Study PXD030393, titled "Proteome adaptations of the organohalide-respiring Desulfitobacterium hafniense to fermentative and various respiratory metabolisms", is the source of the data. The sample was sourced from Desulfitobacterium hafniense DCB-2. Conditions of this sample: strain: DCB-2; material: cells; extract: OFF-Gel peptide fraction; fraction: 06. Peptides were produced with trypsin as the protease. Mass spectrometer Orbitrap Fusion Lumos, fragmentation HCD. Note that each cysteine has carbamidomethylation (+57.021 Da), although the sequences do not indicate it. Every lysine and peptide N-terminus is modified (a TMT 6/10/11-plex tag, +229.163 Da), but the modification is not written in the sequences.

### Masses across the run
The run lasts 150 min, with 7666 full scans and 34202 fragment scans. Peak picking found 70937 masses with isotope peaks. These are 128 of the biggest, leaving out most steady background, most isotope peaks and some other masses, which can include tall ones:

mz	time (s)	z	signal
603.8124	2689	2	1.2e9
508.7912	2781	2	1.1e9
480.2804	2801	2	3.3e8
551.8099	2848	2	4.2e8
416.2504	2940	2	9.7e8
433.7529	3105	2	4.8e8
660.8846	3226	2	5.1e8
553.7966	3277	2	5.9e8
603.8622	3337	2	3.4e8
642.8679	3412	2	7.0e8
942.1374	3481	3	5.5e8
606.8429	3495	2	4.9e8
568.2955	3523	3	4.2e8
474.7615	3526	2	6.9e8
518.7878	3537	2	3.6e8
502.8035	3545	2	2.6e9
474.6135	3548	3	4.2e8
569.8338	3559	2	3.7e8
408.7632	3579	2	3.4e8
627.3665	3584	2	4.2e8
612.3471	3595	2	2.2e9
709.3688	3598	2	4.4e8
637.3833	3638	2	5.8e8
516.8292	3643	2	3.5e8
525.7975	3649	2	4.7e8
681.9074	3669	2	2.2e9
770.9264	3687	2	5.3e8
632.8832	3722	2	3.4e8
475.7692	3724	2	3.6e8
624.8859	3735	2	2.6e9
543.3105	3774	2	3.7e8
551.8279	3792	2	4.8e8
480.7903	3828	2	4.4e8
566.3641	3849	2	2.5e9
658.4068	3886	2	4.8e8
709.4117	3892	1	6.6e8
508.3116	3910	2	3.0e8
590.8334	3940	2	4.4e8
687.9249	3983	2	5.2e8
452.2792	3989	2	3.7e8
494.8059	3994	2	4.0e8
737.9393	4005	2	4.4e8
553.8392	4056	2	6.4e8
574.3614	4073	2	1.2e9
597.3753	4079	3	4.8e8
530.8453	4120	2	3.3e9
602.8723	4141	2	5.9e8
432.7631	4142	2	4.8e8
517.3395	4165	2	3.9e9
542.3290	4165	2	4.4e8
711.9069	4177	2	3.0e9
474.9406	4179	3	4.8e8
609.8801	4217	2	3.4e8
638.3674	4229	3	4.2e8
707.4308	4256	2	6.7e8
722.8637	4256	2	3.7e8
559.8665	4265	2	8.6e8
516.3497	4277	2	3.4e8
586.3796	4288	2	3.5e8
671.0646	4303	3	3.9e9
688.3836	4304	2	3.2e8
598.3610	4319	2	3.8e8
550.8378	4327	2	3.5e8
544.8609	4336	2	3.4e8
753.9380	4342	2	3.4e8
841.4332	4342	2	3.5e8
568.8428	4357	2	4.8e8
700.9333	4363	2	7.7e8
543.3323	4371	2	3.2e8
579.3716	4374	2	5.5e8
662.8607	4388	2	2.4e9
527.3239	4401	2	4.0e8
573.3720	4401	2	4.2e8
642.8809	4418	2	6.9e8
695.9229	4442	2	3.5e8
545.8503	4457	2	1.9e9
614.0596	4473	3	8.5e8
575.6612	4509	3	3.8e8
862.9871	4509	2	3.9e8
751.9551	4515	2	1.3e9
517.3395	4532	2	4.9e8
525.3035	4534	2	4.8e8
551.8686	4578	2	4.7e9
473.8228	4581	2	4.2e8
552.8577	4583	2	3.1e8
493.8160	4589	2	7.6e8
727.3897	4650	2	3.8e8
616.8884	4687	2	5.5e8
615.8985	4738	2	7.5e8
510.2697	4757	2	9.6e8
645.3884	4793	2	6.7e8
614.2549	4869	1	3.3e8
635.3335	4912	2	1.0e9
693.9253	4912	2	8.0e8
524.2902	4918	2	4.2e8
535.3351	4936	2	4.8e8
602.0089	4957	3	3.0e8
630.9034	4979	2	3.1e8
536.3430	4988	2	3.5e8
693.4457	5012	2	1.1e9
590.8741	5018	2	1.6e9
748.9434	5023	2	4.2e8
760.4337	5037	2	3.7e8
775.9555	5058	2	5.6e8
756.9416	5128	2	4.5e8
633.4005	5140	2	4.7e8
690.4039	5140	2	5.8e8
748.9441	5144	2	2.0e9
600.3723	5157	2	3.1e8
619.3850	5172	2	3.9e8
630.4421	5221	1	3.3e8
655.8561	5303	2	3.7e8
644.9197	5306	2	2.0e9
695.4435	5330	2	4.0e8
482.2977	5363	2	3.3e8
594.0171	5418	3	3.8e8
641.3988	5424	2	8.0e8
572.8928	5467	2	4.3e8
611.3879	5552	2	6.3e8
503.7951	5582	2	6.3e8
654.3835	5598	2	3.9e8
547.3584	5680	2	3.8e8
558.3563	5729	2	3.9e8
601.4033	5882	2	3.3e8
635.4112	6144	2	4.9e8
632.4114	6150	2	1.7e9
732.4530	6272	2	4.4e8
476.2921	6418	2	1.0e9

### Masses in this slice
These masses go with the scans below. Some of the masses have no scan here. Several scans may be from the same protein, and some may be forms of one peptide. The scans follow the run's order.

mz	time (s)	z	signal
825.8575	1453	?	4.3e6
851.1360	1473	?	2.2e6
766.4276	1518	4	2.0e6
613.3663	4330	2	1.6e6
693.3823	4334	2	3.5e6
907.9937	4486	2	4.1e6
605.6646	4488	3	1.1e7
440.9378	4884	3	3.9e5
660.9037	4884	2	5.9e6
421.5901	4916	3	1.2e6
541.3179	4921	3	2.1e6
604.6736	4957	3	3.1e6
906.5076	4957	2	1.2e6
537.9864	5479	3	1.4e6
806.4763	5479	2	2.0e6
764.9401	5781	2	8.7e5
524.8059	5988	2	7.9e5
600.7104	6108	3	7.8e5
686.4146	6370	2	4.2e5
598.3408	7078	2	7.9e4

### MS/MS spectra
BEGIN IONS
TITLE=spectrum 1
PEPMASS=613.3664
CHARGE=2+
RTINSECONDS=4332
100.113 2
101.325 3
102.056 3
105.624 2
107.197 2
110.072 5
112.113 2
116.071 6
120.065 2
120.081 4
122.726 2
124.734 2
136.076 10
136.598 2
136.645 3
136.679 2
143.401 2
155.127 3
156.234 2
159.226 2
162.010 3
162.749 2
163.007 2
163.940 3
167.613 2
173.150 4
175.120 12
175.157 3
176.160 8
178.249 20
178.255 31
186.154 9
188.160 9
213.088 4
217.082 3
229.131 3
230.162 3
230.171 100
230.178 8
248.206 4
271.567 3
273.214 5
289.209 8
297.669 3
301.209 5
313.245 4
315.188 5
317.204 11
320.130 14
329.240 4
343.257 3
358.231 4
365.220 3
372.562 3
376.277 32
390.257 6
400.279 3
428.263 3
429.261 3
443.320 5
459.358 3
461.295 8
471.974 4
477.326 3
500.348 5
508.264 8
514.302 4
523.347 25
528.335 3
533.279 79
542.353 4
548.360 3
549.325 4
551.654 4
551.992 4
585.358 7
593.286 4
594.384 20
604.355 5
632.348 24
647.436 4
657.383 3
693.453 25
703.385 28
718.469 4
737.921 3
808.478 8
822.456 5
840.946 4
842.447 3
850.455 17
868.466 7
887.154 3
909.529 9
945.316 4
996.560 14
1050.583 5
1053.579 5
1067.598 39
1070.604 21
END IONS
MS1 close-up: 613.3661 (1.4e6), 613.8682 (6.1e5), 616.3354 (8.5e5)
Peak assignments:
  120.081 imm F
  230.171 intact tag
  289.209 a_1+
  317.204 b_1+
  376.277 y_1+
  390.257 a_2+
  523.347 y_2+
  533.279 b_3+
  594.384 y_3+
  604.355 precursor-H2O++
  632.348 b_4+
  693.453 y_4+
  703.385 b_5+
  808.478 y_5+
  822.456 a_6+
  850.455 b_6+
  909.529 y_6+
Top hit: STDVAFK, 0.99

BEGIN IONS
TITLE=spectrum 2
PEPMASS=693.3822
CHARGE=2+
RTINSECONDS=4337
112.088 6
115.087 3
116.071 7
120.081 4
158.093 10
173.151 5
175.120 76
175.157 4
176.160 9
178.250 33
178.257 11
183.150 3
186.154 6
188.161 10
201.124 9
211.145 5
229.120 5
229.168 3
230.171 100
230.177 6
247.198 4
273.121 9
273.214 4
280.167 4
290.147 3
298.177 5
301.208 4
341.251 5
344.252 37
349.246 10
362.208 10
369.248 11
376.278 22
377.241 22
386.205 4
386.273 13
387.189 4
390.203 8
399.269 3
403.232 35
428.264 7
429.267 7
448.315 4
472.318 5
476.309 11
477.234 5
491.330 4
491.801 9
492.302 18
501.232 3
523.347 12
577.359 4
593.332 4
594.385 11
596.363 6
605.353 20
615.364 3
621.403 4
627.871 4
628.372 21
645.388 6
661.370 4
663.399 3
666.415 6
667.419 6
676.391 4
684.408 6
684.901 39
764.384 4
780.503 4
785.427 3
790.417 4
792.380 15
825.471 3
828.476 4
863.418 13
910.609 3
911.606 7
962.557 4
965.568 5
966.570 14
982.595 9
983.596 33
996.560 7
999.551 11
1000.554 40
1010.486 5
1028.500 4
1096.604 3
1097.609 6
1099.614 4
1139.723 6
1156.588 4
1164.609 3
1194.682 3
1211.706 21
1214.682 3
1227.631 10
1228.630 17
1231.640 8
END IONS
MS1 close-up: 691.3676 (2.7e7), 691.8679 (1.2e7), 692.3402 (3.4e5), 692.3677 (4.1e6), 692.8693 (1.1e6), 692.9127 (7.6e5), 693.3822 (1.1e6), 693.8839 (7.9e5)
Peak assignments:
  120.081 imm F
  230.171 intact tag
  362.208 a_1+
  376.278 y_1+
  390.203 b_1+
  477.234 b_2+
  523.347 y_2+
  577.359 y_3-NH3+
  594.385 y_3+
  764.384 a_5+
  792.380 b_5+
  863.418 b_6+
  996.560 y_7+
  1010.486 b_7+
Top hit: CSTDVAFK, 0.40

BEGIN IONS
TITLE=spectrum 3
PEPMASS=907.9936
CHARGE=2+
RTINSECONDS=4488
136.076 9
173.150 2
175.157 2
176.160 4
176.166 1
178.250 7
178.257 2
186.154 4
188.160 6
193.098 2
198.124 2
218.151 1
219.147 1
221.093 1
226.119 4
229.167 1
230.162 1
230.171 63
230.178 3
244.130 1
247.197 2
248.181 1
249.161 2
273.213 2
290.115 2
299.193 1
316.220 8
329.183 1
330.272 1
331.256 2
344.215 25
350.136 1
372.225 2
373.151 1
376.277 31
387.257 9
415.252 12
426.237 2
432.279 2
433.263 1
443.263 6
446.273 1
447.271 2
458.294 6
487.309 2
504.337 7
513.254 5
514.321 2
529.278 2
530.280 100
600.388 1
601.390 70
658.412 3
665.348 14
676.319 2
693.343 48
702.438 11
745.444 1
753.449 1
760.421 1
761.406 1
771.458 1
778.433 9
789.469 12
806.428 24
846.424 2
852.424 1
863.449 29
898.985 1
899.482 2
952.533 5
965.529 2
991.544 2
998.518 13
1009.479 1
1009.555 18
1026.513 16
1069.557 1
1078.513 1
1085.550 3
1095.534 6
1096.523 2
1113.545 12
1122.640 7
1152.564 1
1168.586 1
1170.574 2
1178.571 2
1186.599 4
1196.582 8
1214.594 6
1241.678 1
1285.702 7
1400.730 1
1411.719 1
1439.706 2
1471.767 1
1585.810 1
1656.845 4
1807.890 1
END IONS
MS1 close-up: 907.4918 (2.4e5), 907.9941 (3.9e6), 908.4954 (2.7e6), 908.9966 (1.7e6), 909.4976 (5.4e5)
Peak assignments:
  136.076 imm Y
  193.098 internal-GY-CO
  198.124 internal-PQ-CO
  221.093 internal-GY
  226.119 internal-PQ
  230.171 intact tag
  316.220 a_1+
  344.215 b_1+
  350.136 internal-ADY
  376.277 y_1+
  387.257 a_2+
  415.252 b_2+
  487.309 y_2-NH3+
  504.337 y_2+
  513.254 b_3-NH3+
  530.280 b_3+
  601.390 y_3+
  665.348 a_4+
  676.319 b_4-NH3+
  693.343 b_4+
  702.438 y_4+
  771.458 y_5-H2O+
  778.433 a_5+
  789.469 y_5+
  806.428 b_5+
  846.424 b_6-NH3+
  863.449 b_6+
  898.985 precursor-H2O++
  899.482 precursor-NH3++
  952.533 y_6+
  991.544 y_7-H2O+
  998.518 a_7+
  1009.479 b_7-NH3+
  1009.555 y_7+
  1026.513 b_7+
  1085.550 a_8+
  1095.534 b_8-H2O+
  1096.523 b_8-NH3+
  1113.545 b_8+
  1122.640 y_8+
  1186.599 a_9+
  1196.582 b_9-H2O+
  1214.594 b_9+
  1285.702 y_9+
  1400.730 y_10+
  1411.719 a_11+
  1439.706 b_11+
  1471.767 y_11+
Top hit: NADYIGYSTPQK, 0.99

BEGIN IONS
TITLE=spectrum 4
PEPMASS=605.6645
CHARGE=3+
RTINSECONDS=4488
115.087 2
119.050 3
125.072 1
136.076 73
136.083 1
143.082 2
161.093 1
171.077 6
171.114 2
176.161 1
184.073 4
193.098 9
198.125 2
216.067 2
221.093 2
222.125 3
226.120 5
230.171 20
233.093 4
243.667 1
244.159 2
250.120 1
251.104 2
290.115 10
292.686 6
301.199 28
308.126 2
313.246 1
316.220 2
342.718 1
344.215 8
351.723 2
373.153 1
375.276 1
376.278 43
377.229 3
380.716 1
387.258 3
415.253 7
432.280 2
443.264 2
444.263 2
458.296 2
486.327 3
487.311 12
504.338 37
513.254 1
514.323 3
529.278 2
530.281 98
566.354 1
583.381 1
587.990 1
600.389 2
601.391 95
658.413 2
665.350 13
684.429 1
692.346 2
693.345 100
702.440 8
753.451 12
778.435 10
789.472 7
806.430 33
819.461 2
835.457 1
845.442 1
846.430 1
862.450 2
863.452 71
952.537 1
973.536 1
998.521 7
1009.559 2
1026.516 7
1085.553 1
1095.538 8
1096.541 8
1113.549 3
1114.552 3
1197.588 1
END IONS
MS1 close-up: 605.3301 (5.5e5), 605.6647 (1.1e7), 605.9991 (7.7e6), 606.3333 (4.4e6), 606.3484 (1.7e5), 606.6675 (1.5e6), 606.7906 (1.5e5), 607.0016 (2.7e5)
The same neutral mass as scan 3, at another charge and at about the same time. Shared peaks include that scan's b_8+, y_1+, y_2+, y_3+, y_4+, y_5+, y_6+ and y_7+.
Peak assignments:
  136.076 imm Y
  171.114 internal-IG
  193.098 internal-GY-CO
  198.125 internal-PQ-CO
  221.093 internal-GY
  226.120 internal-PQ
  230.171 intact tag
  233.093 internal-YS-H2O
  244.159 y_2-NH3++
  251.104 internal-YS
  290.115 internal-GYS-H2O
  292.686 y_3-NH3++
  301.199 y_3++
  308.126 internal-GYS
  316.220 a_1+
  342.718 y_4-H2O++
  344.215 b_1+
  351.723 y_4++
  376.278 y_1+
  387.258 a_2+
  415.253 b_2+
  486.327 y_2-H2O+
  487.311 y_2-NH3+
  504.338 y_2+
  513.254 b_3-NH3+
  530.281 b_3+
  583.381 y_3-H2O+
  601.391 y_3+
  665.350 a_4+
  684.429 y_4-H2O+
  693.345 b_4+
  702.440 y_4+
  778.435 a_5+
  789.472 y_5+
  806.430 b_5+
  835.457 a_6+
  845.442 b_6-H2O+
  846.430 b_6-NH3+
  863.452 b_6+
  952.537 y_6+
  998.521 a_7+
  1009.559 y_7+
  1026.516 b_7+
  1085.553 a_8+
  1095.538 b_8-H2O+
  1096.541 b_8-H2O+ 13C
  1113.549 b_8+
  1114.552 b_8+ 13C
Top hit: NADYIGYSTPQK, 0.99

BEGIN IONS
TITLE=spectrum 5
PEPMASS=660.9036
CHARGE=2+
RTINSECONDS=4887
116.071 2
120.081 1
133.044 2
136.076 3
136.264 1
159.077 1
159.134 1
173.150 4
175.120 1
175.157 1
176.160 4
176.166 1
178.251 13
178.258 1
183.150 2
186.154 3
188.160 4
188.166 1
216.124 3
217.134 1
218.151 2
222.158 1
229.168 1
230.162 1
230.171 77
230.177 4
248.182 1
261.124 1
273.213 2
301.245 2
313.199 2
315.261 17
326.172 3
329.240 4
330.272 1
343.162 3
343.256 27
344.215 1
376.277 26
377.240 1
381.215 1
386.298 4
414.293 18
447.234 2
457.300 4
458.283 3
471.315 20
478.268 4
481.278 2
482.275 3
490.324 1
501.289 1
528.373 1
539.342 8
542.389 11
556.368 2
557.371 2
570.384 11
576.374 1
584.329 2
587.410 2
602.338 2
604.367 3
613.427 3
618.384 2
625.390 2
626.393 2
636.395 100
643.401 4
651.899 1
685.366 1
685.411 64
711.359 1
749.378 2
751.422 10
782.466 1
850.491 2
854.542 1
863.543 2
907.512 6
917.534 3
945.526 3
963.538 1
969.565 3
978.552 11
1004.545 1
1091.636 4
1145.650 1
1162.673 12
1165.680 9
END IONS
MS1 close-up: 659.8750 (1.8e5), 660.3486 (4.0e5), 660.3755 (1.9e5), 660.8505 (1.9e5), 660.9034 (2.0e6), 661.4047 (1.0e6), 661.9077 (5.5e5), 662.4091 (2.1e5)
Peak assignments:
  136.076 imm Y
  230.171 intact tag
  261.124 internal-PY
  315.261 a_1+
  343.162 internal-AGVD
  343.256 b_1+
  376.277 y_1+
  386.298 a_2+
  414.293 b_2+
  471.315 b_3+
  539.342 y_2+
  542.389 a_4+
  570.384 b_4+
  618.384 y_3-H2O+
  636.395 y_3+
  651.899 precursor-H2O++
  685.411 b_5+
  751.422 y_4+
  782.466 b_6+
  850.491 y_5+
  907.512 y_6+
  917.534 a_7+
  945.526 b_7+
  978.552 y_7+
Top hit: LAGVDPYK, 0.99

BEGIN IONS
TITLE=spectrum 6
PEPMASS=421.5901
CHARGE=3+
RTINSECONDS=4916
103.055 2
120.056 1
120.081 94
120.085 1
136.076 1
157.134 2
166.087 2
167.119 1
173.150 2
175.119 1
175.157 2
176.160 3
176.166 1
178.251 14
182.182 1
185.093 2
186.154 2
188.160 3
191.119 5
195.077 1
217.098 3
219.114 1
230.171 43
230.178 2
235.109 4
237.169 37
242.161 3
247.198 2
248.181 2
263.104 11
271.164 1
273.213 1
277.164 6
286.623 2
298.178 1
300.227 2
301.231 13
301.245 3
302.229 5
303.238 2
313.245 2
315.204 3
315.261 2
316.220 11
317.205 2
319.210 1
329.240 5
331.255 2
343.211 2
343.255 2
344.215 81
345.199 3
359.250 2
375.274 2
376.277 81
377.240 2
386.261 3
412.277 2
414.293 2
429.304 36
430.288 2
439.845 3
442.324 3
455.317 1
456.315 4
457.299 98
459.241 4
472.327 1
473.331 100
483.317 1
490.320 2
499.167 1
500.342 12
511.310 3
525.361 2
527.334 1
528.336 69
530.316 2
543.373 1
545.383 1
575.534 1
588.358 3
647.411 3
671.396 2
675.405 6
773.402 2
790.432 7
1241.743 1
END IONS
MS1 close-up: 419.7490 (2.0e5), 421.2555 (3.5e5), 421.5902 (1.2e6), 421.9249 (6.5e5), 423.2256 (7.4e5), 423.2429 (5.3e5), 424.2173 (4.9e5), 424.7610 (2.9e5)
Peak assignments:
  120.081 imm F
  191.119 internal-AF-CO
  219.114 internal-AF
  230.171 intact tag
  235.109 internal-FD-CO
  237.169 y_2++
  263.104 internal-FD
  316.220 a_1+
  344.215 b_1+
  359.250 y_1-NH3+
  376.277 y_1+
  429.304 a_2+
  455.317 y_2-H2O+
  457.299 b_2+
  473.331 y_2+
  500.342 a_3+
  511.310 b_3-NH3+
  528.336 b_3+
  588.358 y_3+
  647.411 a_4+
  675.405 b_4+
  773.402 b_5-NH3+
  790.432 b_5+
Top hit: NLAFDPK, 0.95

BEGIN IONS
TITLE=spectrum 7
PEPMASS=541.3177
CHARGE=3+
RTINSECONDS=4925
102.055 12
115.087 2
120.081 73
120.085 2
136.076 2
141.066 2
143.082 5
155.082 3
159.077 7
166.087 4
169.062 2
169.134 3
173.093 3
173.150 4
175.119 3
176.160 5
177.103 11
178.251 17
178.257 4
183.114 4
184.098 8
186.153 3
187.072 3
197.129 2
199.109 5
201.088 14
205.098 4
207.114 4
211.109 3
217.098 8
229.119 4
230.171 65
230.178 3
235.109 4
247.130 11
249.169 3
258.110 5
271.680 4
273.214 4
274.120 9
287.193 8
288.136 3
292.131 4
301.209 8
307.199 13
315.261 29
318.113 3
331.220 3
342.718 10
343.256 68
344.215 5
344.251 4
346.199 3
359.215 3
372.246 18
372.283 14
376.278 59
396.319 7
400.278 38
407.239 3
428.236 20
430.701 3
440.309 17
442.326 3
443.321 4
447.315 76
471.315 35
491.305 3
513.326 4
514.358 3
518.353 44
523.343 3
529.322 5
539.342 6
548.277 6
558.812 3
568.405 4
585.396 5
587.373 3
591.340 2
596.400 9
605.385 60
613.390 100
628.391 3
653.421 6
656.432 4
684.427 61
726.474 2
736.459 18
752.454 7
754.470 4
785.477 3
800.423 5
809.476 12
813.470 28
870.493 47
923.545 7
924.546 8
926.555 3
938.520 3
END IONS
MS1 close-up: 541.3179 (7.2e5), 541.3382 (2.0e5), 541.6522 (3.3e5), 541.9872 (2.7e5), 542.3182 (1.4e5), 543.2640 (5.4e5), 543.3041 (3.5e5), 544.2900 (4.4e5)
Peak assignments:
  102.055 imm E
  115.087 internal-AA-CO
  120.081 imm F
  141.066 internal-SA-H2O
  143.082 internal-AA
  159.077 internal-SA
  169.062 internal-EG-H2O
  173.093 internal-AE-CO
  177.103 internal-GF-CO
  187.072 internal-EG
  201.088 internal-AE
  205.098 internal-GF
  207.114 internal-FS-CO
  217.098 internal-FS-H2O
  230.171 intact tag
  235.109 internal-FS
  258.110 internal-AEG
  273.214 a_1+
  274.120 internal-GFS-H2O
  292.131 internal-GFS
  301.209 b_1+
  344.251 a_2+
  372.246 b_2+
  376.278 y_1+
  443.321 a_3+
  447.315 y_2+
  471.315 b_3+
  518.353 y_3+
  585.396 a_5+
  587.373 y_4-H2O+
  605.385 y_4+
  613.390 b_5+
  656.432 a_6+
  684.427 b_6+
  752.454 y_5+
  785.477 a_7+
  809.476 y_6+
  813.470 b_7+
  870.493 b_8+
  938.520 y_7+
Top hit: AAVAAAEGFSAAK, 0.99

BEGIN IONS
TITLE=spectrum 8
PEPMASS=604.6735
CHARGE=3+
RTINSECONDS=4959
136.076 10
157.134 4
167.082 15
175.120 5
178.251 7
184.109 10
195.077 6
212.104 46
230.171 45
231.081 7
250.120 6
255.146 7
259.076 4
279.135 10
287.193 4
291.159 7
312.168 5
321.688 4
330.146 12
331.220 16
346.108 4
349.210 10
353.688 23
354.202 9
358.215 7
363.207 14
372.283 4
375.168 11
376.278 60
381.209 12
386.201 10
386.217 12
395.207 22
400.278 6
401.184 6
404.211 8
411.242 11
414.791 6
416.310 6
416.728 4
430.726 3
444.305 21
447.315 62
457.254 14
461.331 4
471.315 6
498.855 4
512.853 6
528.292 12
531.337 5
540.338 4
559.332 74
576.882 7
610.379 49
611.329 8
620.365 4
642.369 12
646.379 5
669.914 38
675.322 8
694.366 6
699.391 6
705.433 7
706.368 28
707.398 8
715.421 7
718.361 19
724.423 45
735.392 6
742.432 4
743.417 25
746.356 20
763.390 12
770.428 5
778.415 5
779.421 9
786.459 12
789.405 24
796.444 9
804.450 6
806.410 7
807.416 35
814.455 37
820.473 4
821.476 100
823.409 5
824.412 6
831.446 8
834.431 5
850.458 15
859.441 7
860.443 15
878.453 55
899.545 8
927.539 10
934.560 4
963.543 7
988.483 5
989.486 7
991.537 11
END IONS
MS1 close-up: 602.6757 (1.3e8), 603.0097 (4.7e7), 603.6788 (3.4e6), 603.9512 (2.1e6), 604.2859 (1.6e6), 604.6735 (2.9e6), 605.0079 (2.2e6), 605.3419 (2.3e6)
Peak assignments:
  136.076 imm Y
  184.109 internal-PN-CO
  212.104 internal-PN
  230.171 intact tag
  331.220 b_1+
  354.202 y_4-NH3++
  375.168 internal-PNY
  376.278 y_1+
  411.242 y_5++
  416.310 a_2+
  444.305 b_2+
  447.315 y_2+
  531.337 a_3+
  559.332 b_3+
  610.379 y_3+
  642.369 b_4-CH4SO+
  706.368 b_4+
  707.398 y_4-NH3+
  724.423 y_4+
  743.417 b_5-CH4SO+
  779.421 a_5+
  789.405 b_5-H2O+
  804.450 y_5-NH3+
  807.416 b_5+
  814.455 b_6-CH4SO+
  821.476 y_5+
  850.458 a_6+
  860.443 b_6-H2O+
  878.453 b_6+
  927.539 b_7-CH4SO+
  934.560 y_6+
  963.543 a_7+
  991.537 b_7+
Top hit: TIDM(ox)TAIPNYAK, 0.99

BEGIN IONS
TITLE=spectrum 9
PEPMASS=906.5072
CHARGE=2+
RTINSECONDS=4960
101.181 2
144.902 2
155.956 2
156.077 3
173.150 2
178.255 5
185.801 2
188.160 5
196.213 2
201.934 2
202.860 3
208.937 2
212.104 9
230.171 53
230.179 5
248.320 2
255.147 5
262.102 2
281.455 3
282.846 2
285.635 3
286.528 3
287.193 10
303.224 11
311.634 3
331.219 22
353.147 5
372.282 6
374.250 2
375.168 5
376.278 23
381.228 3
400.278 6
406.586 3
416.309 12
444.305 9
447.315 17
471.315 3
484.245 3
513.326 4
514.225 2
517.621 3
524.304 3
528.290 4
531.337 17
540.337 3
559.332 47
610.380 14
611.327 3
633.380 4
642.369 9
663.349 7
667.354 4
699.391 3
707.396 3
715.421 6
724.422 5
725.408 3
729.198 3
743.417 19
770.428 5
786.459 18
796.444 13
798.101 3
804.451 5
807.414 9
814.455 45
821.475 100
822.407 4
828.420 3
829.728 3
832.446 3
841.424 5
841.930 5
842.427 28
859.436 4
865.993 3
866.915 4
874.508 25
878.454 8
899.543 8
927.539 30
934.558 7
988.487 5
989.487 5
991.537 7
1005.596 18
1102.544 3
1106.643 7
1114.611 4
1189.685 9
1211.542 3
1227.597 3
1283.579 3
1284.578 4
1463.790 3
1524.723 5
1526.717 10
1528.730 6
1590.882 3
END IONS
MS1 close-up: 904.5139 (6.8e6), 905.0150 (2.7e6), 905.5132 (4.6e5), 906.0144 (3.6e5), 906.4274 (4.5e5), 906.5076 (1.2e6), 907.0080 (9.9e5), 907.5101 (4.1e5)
The same neutral mass as scan 8, at another charge and at about the same time. The peaks in common include that scan's b_6+, b_7+, y_1+, y_2+, y_3+, y_4+, y_5+ and y_6+.
Peak assignments:
  230.171 intact tag
  303.224 a_1+
  331.219 b_1+
  375.168 internal-PNY
  376.278 y_1+
  416.309 a_2+
  444.305 b_2+
  447.315 y_2+
  531.337 a_3+
  559.332 b_3+
  610.380 y_3+
  642.369 b_4-CH4SO+
  707.396 y_4-NH3+
  724.422 y_4+
  743.417 b_5-CH4SO+
  804.451 y_5-NH3+
  807.414 b_5+
  814.455 b_6-CH4SO+
  821.475 y_5+
  874.508 precursor-CH4SO++
  878.454 b_6+
  927.539 b_7-CH4SO+
  934.558 y_6+
  991.537 b_7+
  1005.596 y_7+
  1106.643 y_8+
  1189.685 y_9-CH4SO+
  1463.790 y_11-H2O+
Top hit: TIDM(ox)TAIPNYAK, 0.99

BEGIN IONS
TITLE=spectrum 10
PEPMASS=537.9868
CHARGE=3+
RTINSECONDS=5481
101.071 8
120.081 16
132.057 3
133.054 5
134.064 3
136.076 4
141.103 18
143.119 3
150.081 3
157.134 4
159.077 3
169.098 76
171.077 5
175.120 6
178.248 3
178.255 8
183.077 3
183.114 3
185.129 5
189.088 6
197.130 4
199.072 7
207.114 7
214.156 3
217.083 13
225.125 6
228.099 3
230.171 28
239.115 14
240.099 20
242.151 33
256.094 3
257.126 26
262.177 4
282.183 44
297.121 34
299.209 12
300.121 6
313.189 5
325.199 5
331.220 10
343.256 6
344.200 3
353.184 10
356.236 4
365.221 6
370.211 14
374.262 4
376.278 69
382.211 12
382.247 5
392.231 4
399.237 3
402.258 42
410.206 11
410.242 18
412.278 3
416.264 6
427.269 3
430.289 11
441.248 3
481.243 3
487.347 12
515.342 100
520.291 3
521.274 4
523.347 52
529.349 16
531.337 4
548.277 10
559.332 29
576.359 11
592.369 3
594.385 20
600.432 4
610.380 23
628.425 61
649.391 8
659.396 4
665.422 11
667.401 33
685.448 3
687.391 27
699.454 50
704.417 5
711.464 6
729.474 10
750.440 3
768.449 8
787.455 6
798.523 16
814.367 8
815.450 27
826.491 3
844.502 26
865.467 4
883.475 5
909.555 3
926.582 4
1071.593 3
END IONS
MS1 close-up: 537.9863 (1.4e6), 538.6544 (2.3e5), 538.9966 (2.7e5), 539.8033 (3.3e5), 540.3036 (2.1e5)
Peak assignments:
  120.081 imm F
  230.171 intact tag
  262.177 y_2++
  325.199 y_4-H2O++
  331.220 b_1+
  374.262 a_2+
  376.278 y_1+
  402.258 b_2+
  487.347 a_3+
  515.342 b_3+
  523.347 y_2+
  592.369 y_3-H2O+
  600.432 a_4+
  610.380 y_3+
  628.425 b_4+
  649.391 y_4-H2O+
  667.401 y_4+
  711.464 b_5-H2O+
  729.474 b_5+
  750.440 y_5-H2O+
  768.449 y_5+
  826.491 b_6-H2O+
  844.502 b_6+
  865.467 y_6-H2O+
  883.475 y_6+
  1071.593 b_9-H2O+
Top hit: TALLTDTGSFK, 0.99

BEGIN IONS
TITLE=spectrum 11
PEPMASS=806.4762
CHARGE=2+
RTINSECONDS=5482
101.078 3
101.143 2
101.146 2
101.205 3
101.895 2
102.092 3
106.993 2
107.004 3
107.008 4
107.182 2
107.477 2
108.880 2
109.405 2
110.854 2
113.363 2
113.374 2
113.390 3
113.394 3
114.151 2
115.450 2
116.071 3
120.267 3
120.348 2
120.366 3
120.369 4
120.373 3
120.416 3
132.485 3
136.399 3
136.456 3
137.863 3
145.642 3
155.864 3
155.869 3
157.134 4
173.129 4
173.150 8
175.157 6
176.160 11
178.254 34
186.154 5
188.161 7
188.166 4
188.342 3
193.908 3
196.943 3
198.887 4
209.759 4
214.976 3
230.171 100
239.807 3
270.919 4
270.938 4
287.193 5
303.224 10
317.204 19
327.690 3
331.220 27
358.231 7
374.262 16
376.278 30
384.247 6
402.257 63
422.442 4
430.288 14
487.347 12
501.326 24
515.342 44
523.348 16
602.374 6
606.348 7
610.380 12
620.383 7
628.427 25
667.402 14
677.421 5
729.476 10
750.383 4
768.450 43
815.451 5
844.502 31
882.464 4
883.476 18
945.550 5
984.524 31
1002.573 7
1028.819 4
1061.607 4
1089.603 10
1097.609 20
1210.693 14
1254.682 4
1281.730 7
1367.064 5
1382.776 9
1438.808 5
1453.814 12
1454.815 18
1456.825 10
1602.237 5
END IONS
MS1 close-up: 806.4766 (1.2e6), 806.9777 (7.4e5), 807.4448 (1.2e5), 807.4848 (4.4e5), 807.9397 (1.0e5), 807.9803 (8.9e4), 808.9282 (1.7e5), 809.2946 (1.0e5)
The same neutral mass as scan 10, in a different charge state and at about the same time. The peaks in common include scan 10's b_5+, b_6+, y_1+, y_2+, y_3+, y_4+, y_5+ and y_6+.
Peak assignments:
  230.171 intact tag
  303.224 a_1+
  331.220 b_1+
  374.262 a_2+
  376.278 y_1+
  384.247 b_2-H2O+
  402.257 b_2+
  487.347 a_3+
  515.342 b_3+
  523.348 y_2+
  610.380 y_3+
  628.427 b_4+
  667.402 y_4+
  729.476 b_5+
  768.450 y_5+
  844.502 b_6+
  883.476 y_6+
  945.550 b_7+
  984.524 y_7+
  1002.573 b_8+
  1061.607 a_9+
  1089.603 b_9+
  1097.609 y_8+
  1210.693 y_9+
  1281.730 y_10+
Top hit: TALLTDTGSFK, 0.99

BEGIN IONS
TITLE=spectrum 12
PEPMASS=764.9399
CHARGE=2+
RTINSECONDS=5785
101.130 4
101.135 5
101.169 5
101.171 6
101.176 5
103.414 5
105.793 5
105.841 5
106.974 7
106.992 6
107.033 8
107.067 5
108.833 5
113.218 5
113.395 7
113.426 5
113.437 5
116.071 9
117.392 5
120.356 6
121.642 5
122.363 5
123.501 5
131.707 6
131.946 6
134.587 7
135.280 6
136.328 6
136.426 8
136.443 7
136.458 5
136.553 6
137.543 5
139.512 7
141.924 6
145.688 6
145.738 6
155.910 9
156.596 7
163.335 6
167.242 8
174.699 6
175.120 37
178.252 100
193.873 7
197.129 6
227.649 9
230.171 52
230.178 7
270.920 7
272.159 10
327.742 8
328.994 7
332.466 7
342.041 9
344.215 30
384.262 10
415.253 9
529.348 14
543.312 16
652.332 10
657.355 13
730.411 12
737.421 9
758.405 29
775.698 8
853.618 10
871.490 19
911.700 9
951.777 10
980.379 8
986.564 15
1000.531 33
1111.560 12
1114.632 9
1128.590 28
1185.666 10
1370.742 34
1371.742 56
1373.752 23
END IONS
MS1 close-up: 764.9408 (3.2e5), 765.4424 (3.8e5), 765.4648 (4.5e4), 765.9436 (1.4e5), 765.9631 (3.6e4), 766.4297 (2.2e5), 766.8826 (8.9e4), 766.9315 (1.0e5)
Peak assignments:
  175.120 y_1+
  230.171 intact tag
  344.215 b_1+
  384.262 y_3-NH3+
  415.253 b_2+
  529.348 y_4+
  543.312 b_3+
  657.355 b_4+
  730.411 a_5+
  758.405 b_5+
  871.490 b_6+
  986.564 y_8+
  1000.531 b_7+
  1111.560 b_8-NH3+
  1114.632 y_9+
  1128.590 b_8+
  1185.666 y_10+
Top hit: NAQNTLEQLLR, 0.99

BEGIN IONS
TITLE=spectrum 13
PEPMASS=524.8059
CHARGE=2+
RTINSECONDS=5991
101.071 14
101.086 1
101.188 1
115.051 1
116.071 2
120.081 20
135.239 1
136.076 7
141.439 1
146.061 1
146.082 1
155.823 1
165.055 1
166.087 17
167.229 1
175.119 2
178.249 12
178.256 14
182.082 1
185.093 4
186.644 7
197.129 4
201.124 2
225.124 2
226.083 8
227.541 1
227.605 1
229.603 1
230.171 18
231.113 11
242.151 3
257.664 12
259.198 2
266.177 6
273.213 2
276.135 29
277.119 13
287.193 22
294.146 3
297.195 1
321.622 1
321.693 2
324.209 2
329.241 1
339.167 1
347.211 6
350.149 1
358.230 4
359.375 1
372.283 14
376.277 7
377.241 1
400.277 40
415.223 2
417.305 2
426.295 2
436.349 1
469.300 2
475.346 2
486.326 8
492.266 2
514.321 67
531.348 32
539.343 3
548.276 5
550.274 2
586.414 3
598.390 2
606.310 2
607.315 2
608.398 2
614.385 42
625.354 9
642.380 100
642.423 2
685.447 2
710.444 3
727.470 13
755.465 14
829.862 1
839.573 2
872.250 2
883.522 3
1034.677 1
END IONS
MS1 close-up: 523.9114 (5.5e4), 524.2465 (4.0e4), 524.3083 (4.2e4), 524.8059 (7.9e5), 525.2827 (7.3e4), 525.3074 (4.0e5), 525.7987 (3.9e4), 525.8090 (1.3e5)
Peak assignments:
  101.071 imm Q
  120.081 imm F
  166.087 y_1+
  230.171 intact tag
  242.151 internal-QL
  259.198 a_1+
  276.135 y_2-H2O+
  277.119 y_2-NH3+
  287.193 b_1+
  294.146 y_2+
  372.283 a_2+
  400.277 b_2+
  486.326 a_3+
  514.321 b_3+
  614.385 a_4+
  625.354 b_4-NH3+
  642.380 b_4+
  727.470 a_5+
  755.465 b_5+
  883.522 b_6+
Top hit: GLNQLQF, 0.98

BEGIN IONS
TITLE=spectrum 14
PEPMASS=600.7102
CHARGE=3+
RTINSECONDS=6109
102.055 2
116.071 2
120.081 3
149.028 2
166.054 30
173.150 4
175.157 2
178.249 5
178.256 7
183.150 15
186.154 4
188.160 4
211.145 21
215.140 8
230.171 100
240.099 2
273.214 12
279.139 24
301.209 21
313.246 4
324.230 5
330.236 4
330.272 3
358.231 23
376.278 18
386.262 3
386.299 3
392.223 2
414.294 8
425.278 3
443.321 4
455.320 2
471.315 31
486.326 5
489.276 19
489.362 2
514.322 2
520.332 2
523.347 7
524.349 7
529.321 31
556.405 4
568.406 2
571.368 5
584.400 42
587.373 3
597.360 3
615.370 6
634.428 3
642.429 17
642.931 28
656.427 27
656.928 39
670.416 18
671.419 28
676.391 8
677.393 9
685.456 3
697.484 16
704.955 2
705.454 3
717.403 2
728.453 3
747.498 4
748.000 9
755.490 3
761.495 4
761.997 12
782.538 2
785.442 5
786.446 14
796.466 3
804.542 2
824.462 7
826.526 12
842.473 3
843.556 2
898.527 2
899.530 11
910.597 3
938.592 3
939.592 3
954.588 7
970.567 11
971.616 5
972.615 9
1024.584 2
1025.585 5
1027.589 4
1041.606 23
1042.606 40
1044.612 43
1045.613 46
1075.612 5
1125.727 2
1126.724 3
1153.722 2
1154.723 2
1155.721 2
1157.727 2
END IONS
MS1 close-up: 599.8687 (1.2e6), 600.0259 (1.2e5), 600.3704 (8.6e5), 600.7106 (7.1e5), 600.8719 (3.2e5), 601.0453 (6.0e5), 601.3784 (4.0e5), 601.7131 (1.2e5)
Peak assignments:
  102.055 imm E
  166.054 y_1+
  215.140 y_2-CH4SO+
  230.171 intact tag
  279.139 y_2+
  324.230 internal-PLL
  330.236 a_1+
  358.231 b_1+
  392.223 y_3+
  425.278 y_4-CH4SO+
  443.321 a_2+
  471.315 b_2+
  489.276 y_4+
  556.405 a_3+
  568.406 internal-KPL
  584.400 b_3+
  597.360 internal-EQK-H2O
  615.370 internal-EQK
  656.427 b_7++
  656.928 b_7++ 13C
  697.484 b_4+
  704.955 b_8++
  705.454 b_8++ 13C
  728.453 internal-IEQK
  761.495 b_9++
  782.538 y_5-CH4SO+
  826.526 b_5+
  910.597 y_6-CH4SO+
  954.588 b_6+
Top hit: QLLIEQKPLLM(ox), 0.99

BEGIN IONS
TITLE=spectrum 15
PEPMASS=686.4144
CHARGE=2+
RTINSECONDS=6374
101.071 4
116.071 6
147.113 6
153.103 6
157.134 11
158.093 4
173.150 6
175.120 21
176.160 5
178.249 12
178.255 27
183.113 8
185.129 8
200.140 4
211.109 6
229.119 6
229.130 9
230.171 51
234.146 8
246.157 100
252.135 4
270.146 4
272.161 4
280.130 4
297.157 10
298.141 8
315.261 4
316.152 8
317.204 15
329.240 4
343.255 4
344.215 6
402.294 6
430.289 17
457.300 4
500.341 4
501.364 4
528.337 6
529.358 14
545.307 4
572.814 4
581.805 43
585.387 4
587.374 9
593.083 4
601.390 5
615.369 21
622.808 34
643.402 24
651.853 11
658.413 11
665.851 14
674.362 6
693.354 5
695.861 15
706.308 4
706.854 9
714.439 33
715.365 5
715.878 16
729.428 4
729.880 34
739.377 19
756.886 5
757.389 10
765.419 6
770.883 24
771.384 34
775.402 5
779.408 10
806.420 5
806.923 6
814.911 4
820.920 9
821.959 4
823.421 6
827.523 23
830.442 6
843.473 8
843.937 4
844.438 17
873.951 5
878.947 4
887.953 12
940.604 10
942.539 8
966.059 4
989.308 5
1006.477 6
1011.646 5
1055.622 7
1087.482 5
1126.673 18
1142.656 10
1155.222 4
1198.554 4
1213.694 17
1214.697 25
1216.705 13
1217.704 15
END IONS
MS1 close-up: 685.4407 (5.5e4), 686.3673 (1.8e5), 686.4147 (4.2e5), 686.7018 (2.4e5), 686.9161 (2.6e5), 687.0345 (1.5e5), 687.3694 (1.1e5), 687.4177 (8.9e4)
Peak assignments:
  158.093 y_1-NH3+
  175.120 y_1+
  229.130 y_2-NH3+
  230.171 intact tag
  246.157 y_2+
  317.204 b_1+
  402.294 a_2+
  430.289 b_2+
  501.364 a_3+
  529.358 b_3+
  545.307 y_5+
  643.402 b_4+
  714.439 b_5+
  729.428 y_7+
  827.523 b_6+
  843.473 y_8+
  940.604 b_7+
  942.539 y_9+
  1011.646 b_8+
  1055.622 y_10+
  1126.673 b_9+
Top hit: SLVNALLADAR, 0.99

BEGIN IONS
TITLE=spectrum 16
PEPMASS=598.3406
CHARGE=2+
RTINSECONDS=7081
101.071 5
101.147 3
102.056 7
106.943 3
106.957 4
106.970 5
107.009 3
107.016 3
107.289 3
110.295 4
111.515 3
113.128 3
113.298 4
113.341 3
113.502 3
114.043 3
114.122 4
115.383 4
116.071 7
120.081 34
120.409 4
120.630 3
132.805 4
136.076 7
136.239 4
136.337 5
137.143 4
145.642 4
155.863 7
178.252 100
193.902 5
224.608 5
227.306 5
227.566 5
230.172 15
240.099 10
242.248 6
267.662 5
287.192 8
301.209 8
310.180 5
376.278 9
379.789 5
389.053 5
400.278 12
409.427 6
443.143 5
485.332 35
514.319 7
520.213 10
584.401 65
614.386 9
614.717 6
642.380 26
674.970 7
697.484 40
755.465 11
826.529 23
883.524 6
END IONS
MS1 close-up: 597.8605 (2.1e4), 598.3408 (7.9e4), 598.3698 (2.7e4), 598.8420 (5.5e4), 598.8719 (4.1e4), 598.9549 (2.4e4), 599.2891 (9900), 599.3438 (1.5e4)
Compared with scan 13, the neutral mass is about 147.07 Da heavier. Shared peaks include scan 13's b_1+, b_2+, b_3+, b_4+, b_5+ and b_6+.
Peak assignments:
  101.071 imm Q
  120.081 imm F
  230.172 intact tag
  287.192 b_1+
  400.278 b_2+
  514.319 b_3+
  614.386 a_4+
  642.380 b_4+
  755.465 b_5+
  883.524 b_6+
Top hit: GLNQLQFF, 0.50

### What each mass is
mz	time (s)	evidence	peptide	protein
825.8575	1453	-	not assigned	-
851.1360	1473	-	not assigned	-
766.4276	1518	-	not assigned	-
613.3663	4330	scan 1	STDVAFK	Extracellular solute-binding protein family 1 (B8FVA1)
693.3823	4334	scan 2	CSTDVAFK (only a guess)	Extracellular solute-binding protein family 1 (B8FVA1), if the peptide is right
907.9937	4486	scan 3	NADYIGYSTPQK	Extracellular solute-binding protein family 1 (B8FVA1)
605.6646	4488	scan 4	NADYIGYSTPQK	Extracellular solute-binding protein family 1 (B8FVA1)
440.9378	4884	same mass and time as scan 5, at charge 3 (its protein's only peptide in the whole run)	LAGVDPYK	Sigma54 specific transcriptional regulator, Fis family (B8FQQ1) (rests on one peptide)
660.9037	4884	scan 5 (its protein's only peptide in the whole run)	LAGVDPYK	Sigma54 specific transcriptional regulator, Fis family (B8FQQ1) (rests on one peptide)
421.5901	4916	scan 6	NLAFDPK	Extracellular solute-binding protein family 1 (B8FVA1)
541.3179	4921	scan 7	AAVAAAEGFSAAK	Methyl-accepting chemotaxis sensory transducer (B8G0T2)
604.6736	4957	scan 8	TIDM(ox)TAIPNYAK	Extracellular solute-binding protein family 1 (B8FVA1)
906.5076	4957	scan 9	TIDM(ox)TAIPNYAK	Extracellular solute-binding protein family 1 (B8FVA1)
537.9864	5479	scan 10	TALLTDTGSFK	Phosphoesterase RecJ domain protein (B8FR04)
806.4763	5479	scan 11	TALLTDTGSFK	Phosphoesterase RecJ domain protein (B8FR04)
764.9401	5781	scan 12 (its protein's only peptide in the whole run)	NAQNTLEQLLR	proB (rests on one peptide)
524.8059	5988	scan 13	GLNQLQF	Phosphoesterase RecJ domain protein (B8FR04)
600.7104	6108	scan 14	QLLIEQKPLLM(ox)	Extracellular solute-binding protein family 1 (B8FVA1)
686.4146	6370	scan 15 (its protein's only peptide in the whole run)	SLVNALLADAR	GCN5-related N-acetyltransferase (B8G054) (rests on one peptide)
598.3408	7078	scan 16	GLNQLQFF (uncertain)	Phosphoesterase RecJ domain protein (B8FR04), if the peptide is right

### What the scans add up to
- Scans 1, 3, 4, 6, 8, 9 and 14: 5 peptides of Extracellular solute-binding protein family 1 (Dhaf_2583, B8FVA1). These scans cover residues 101-112, 119-125, 199-209 and 282-300 of its 349 residues. Scan 2 may belong here too.
- Scans 10, 11 and 13: 2 peptides of Phosphoesterase RecJ domain protein (Dhaf_3674, B8FR04). These scans cover residues 156-166 and 210-216 of its 326 residues. Scan 16 may belong here too.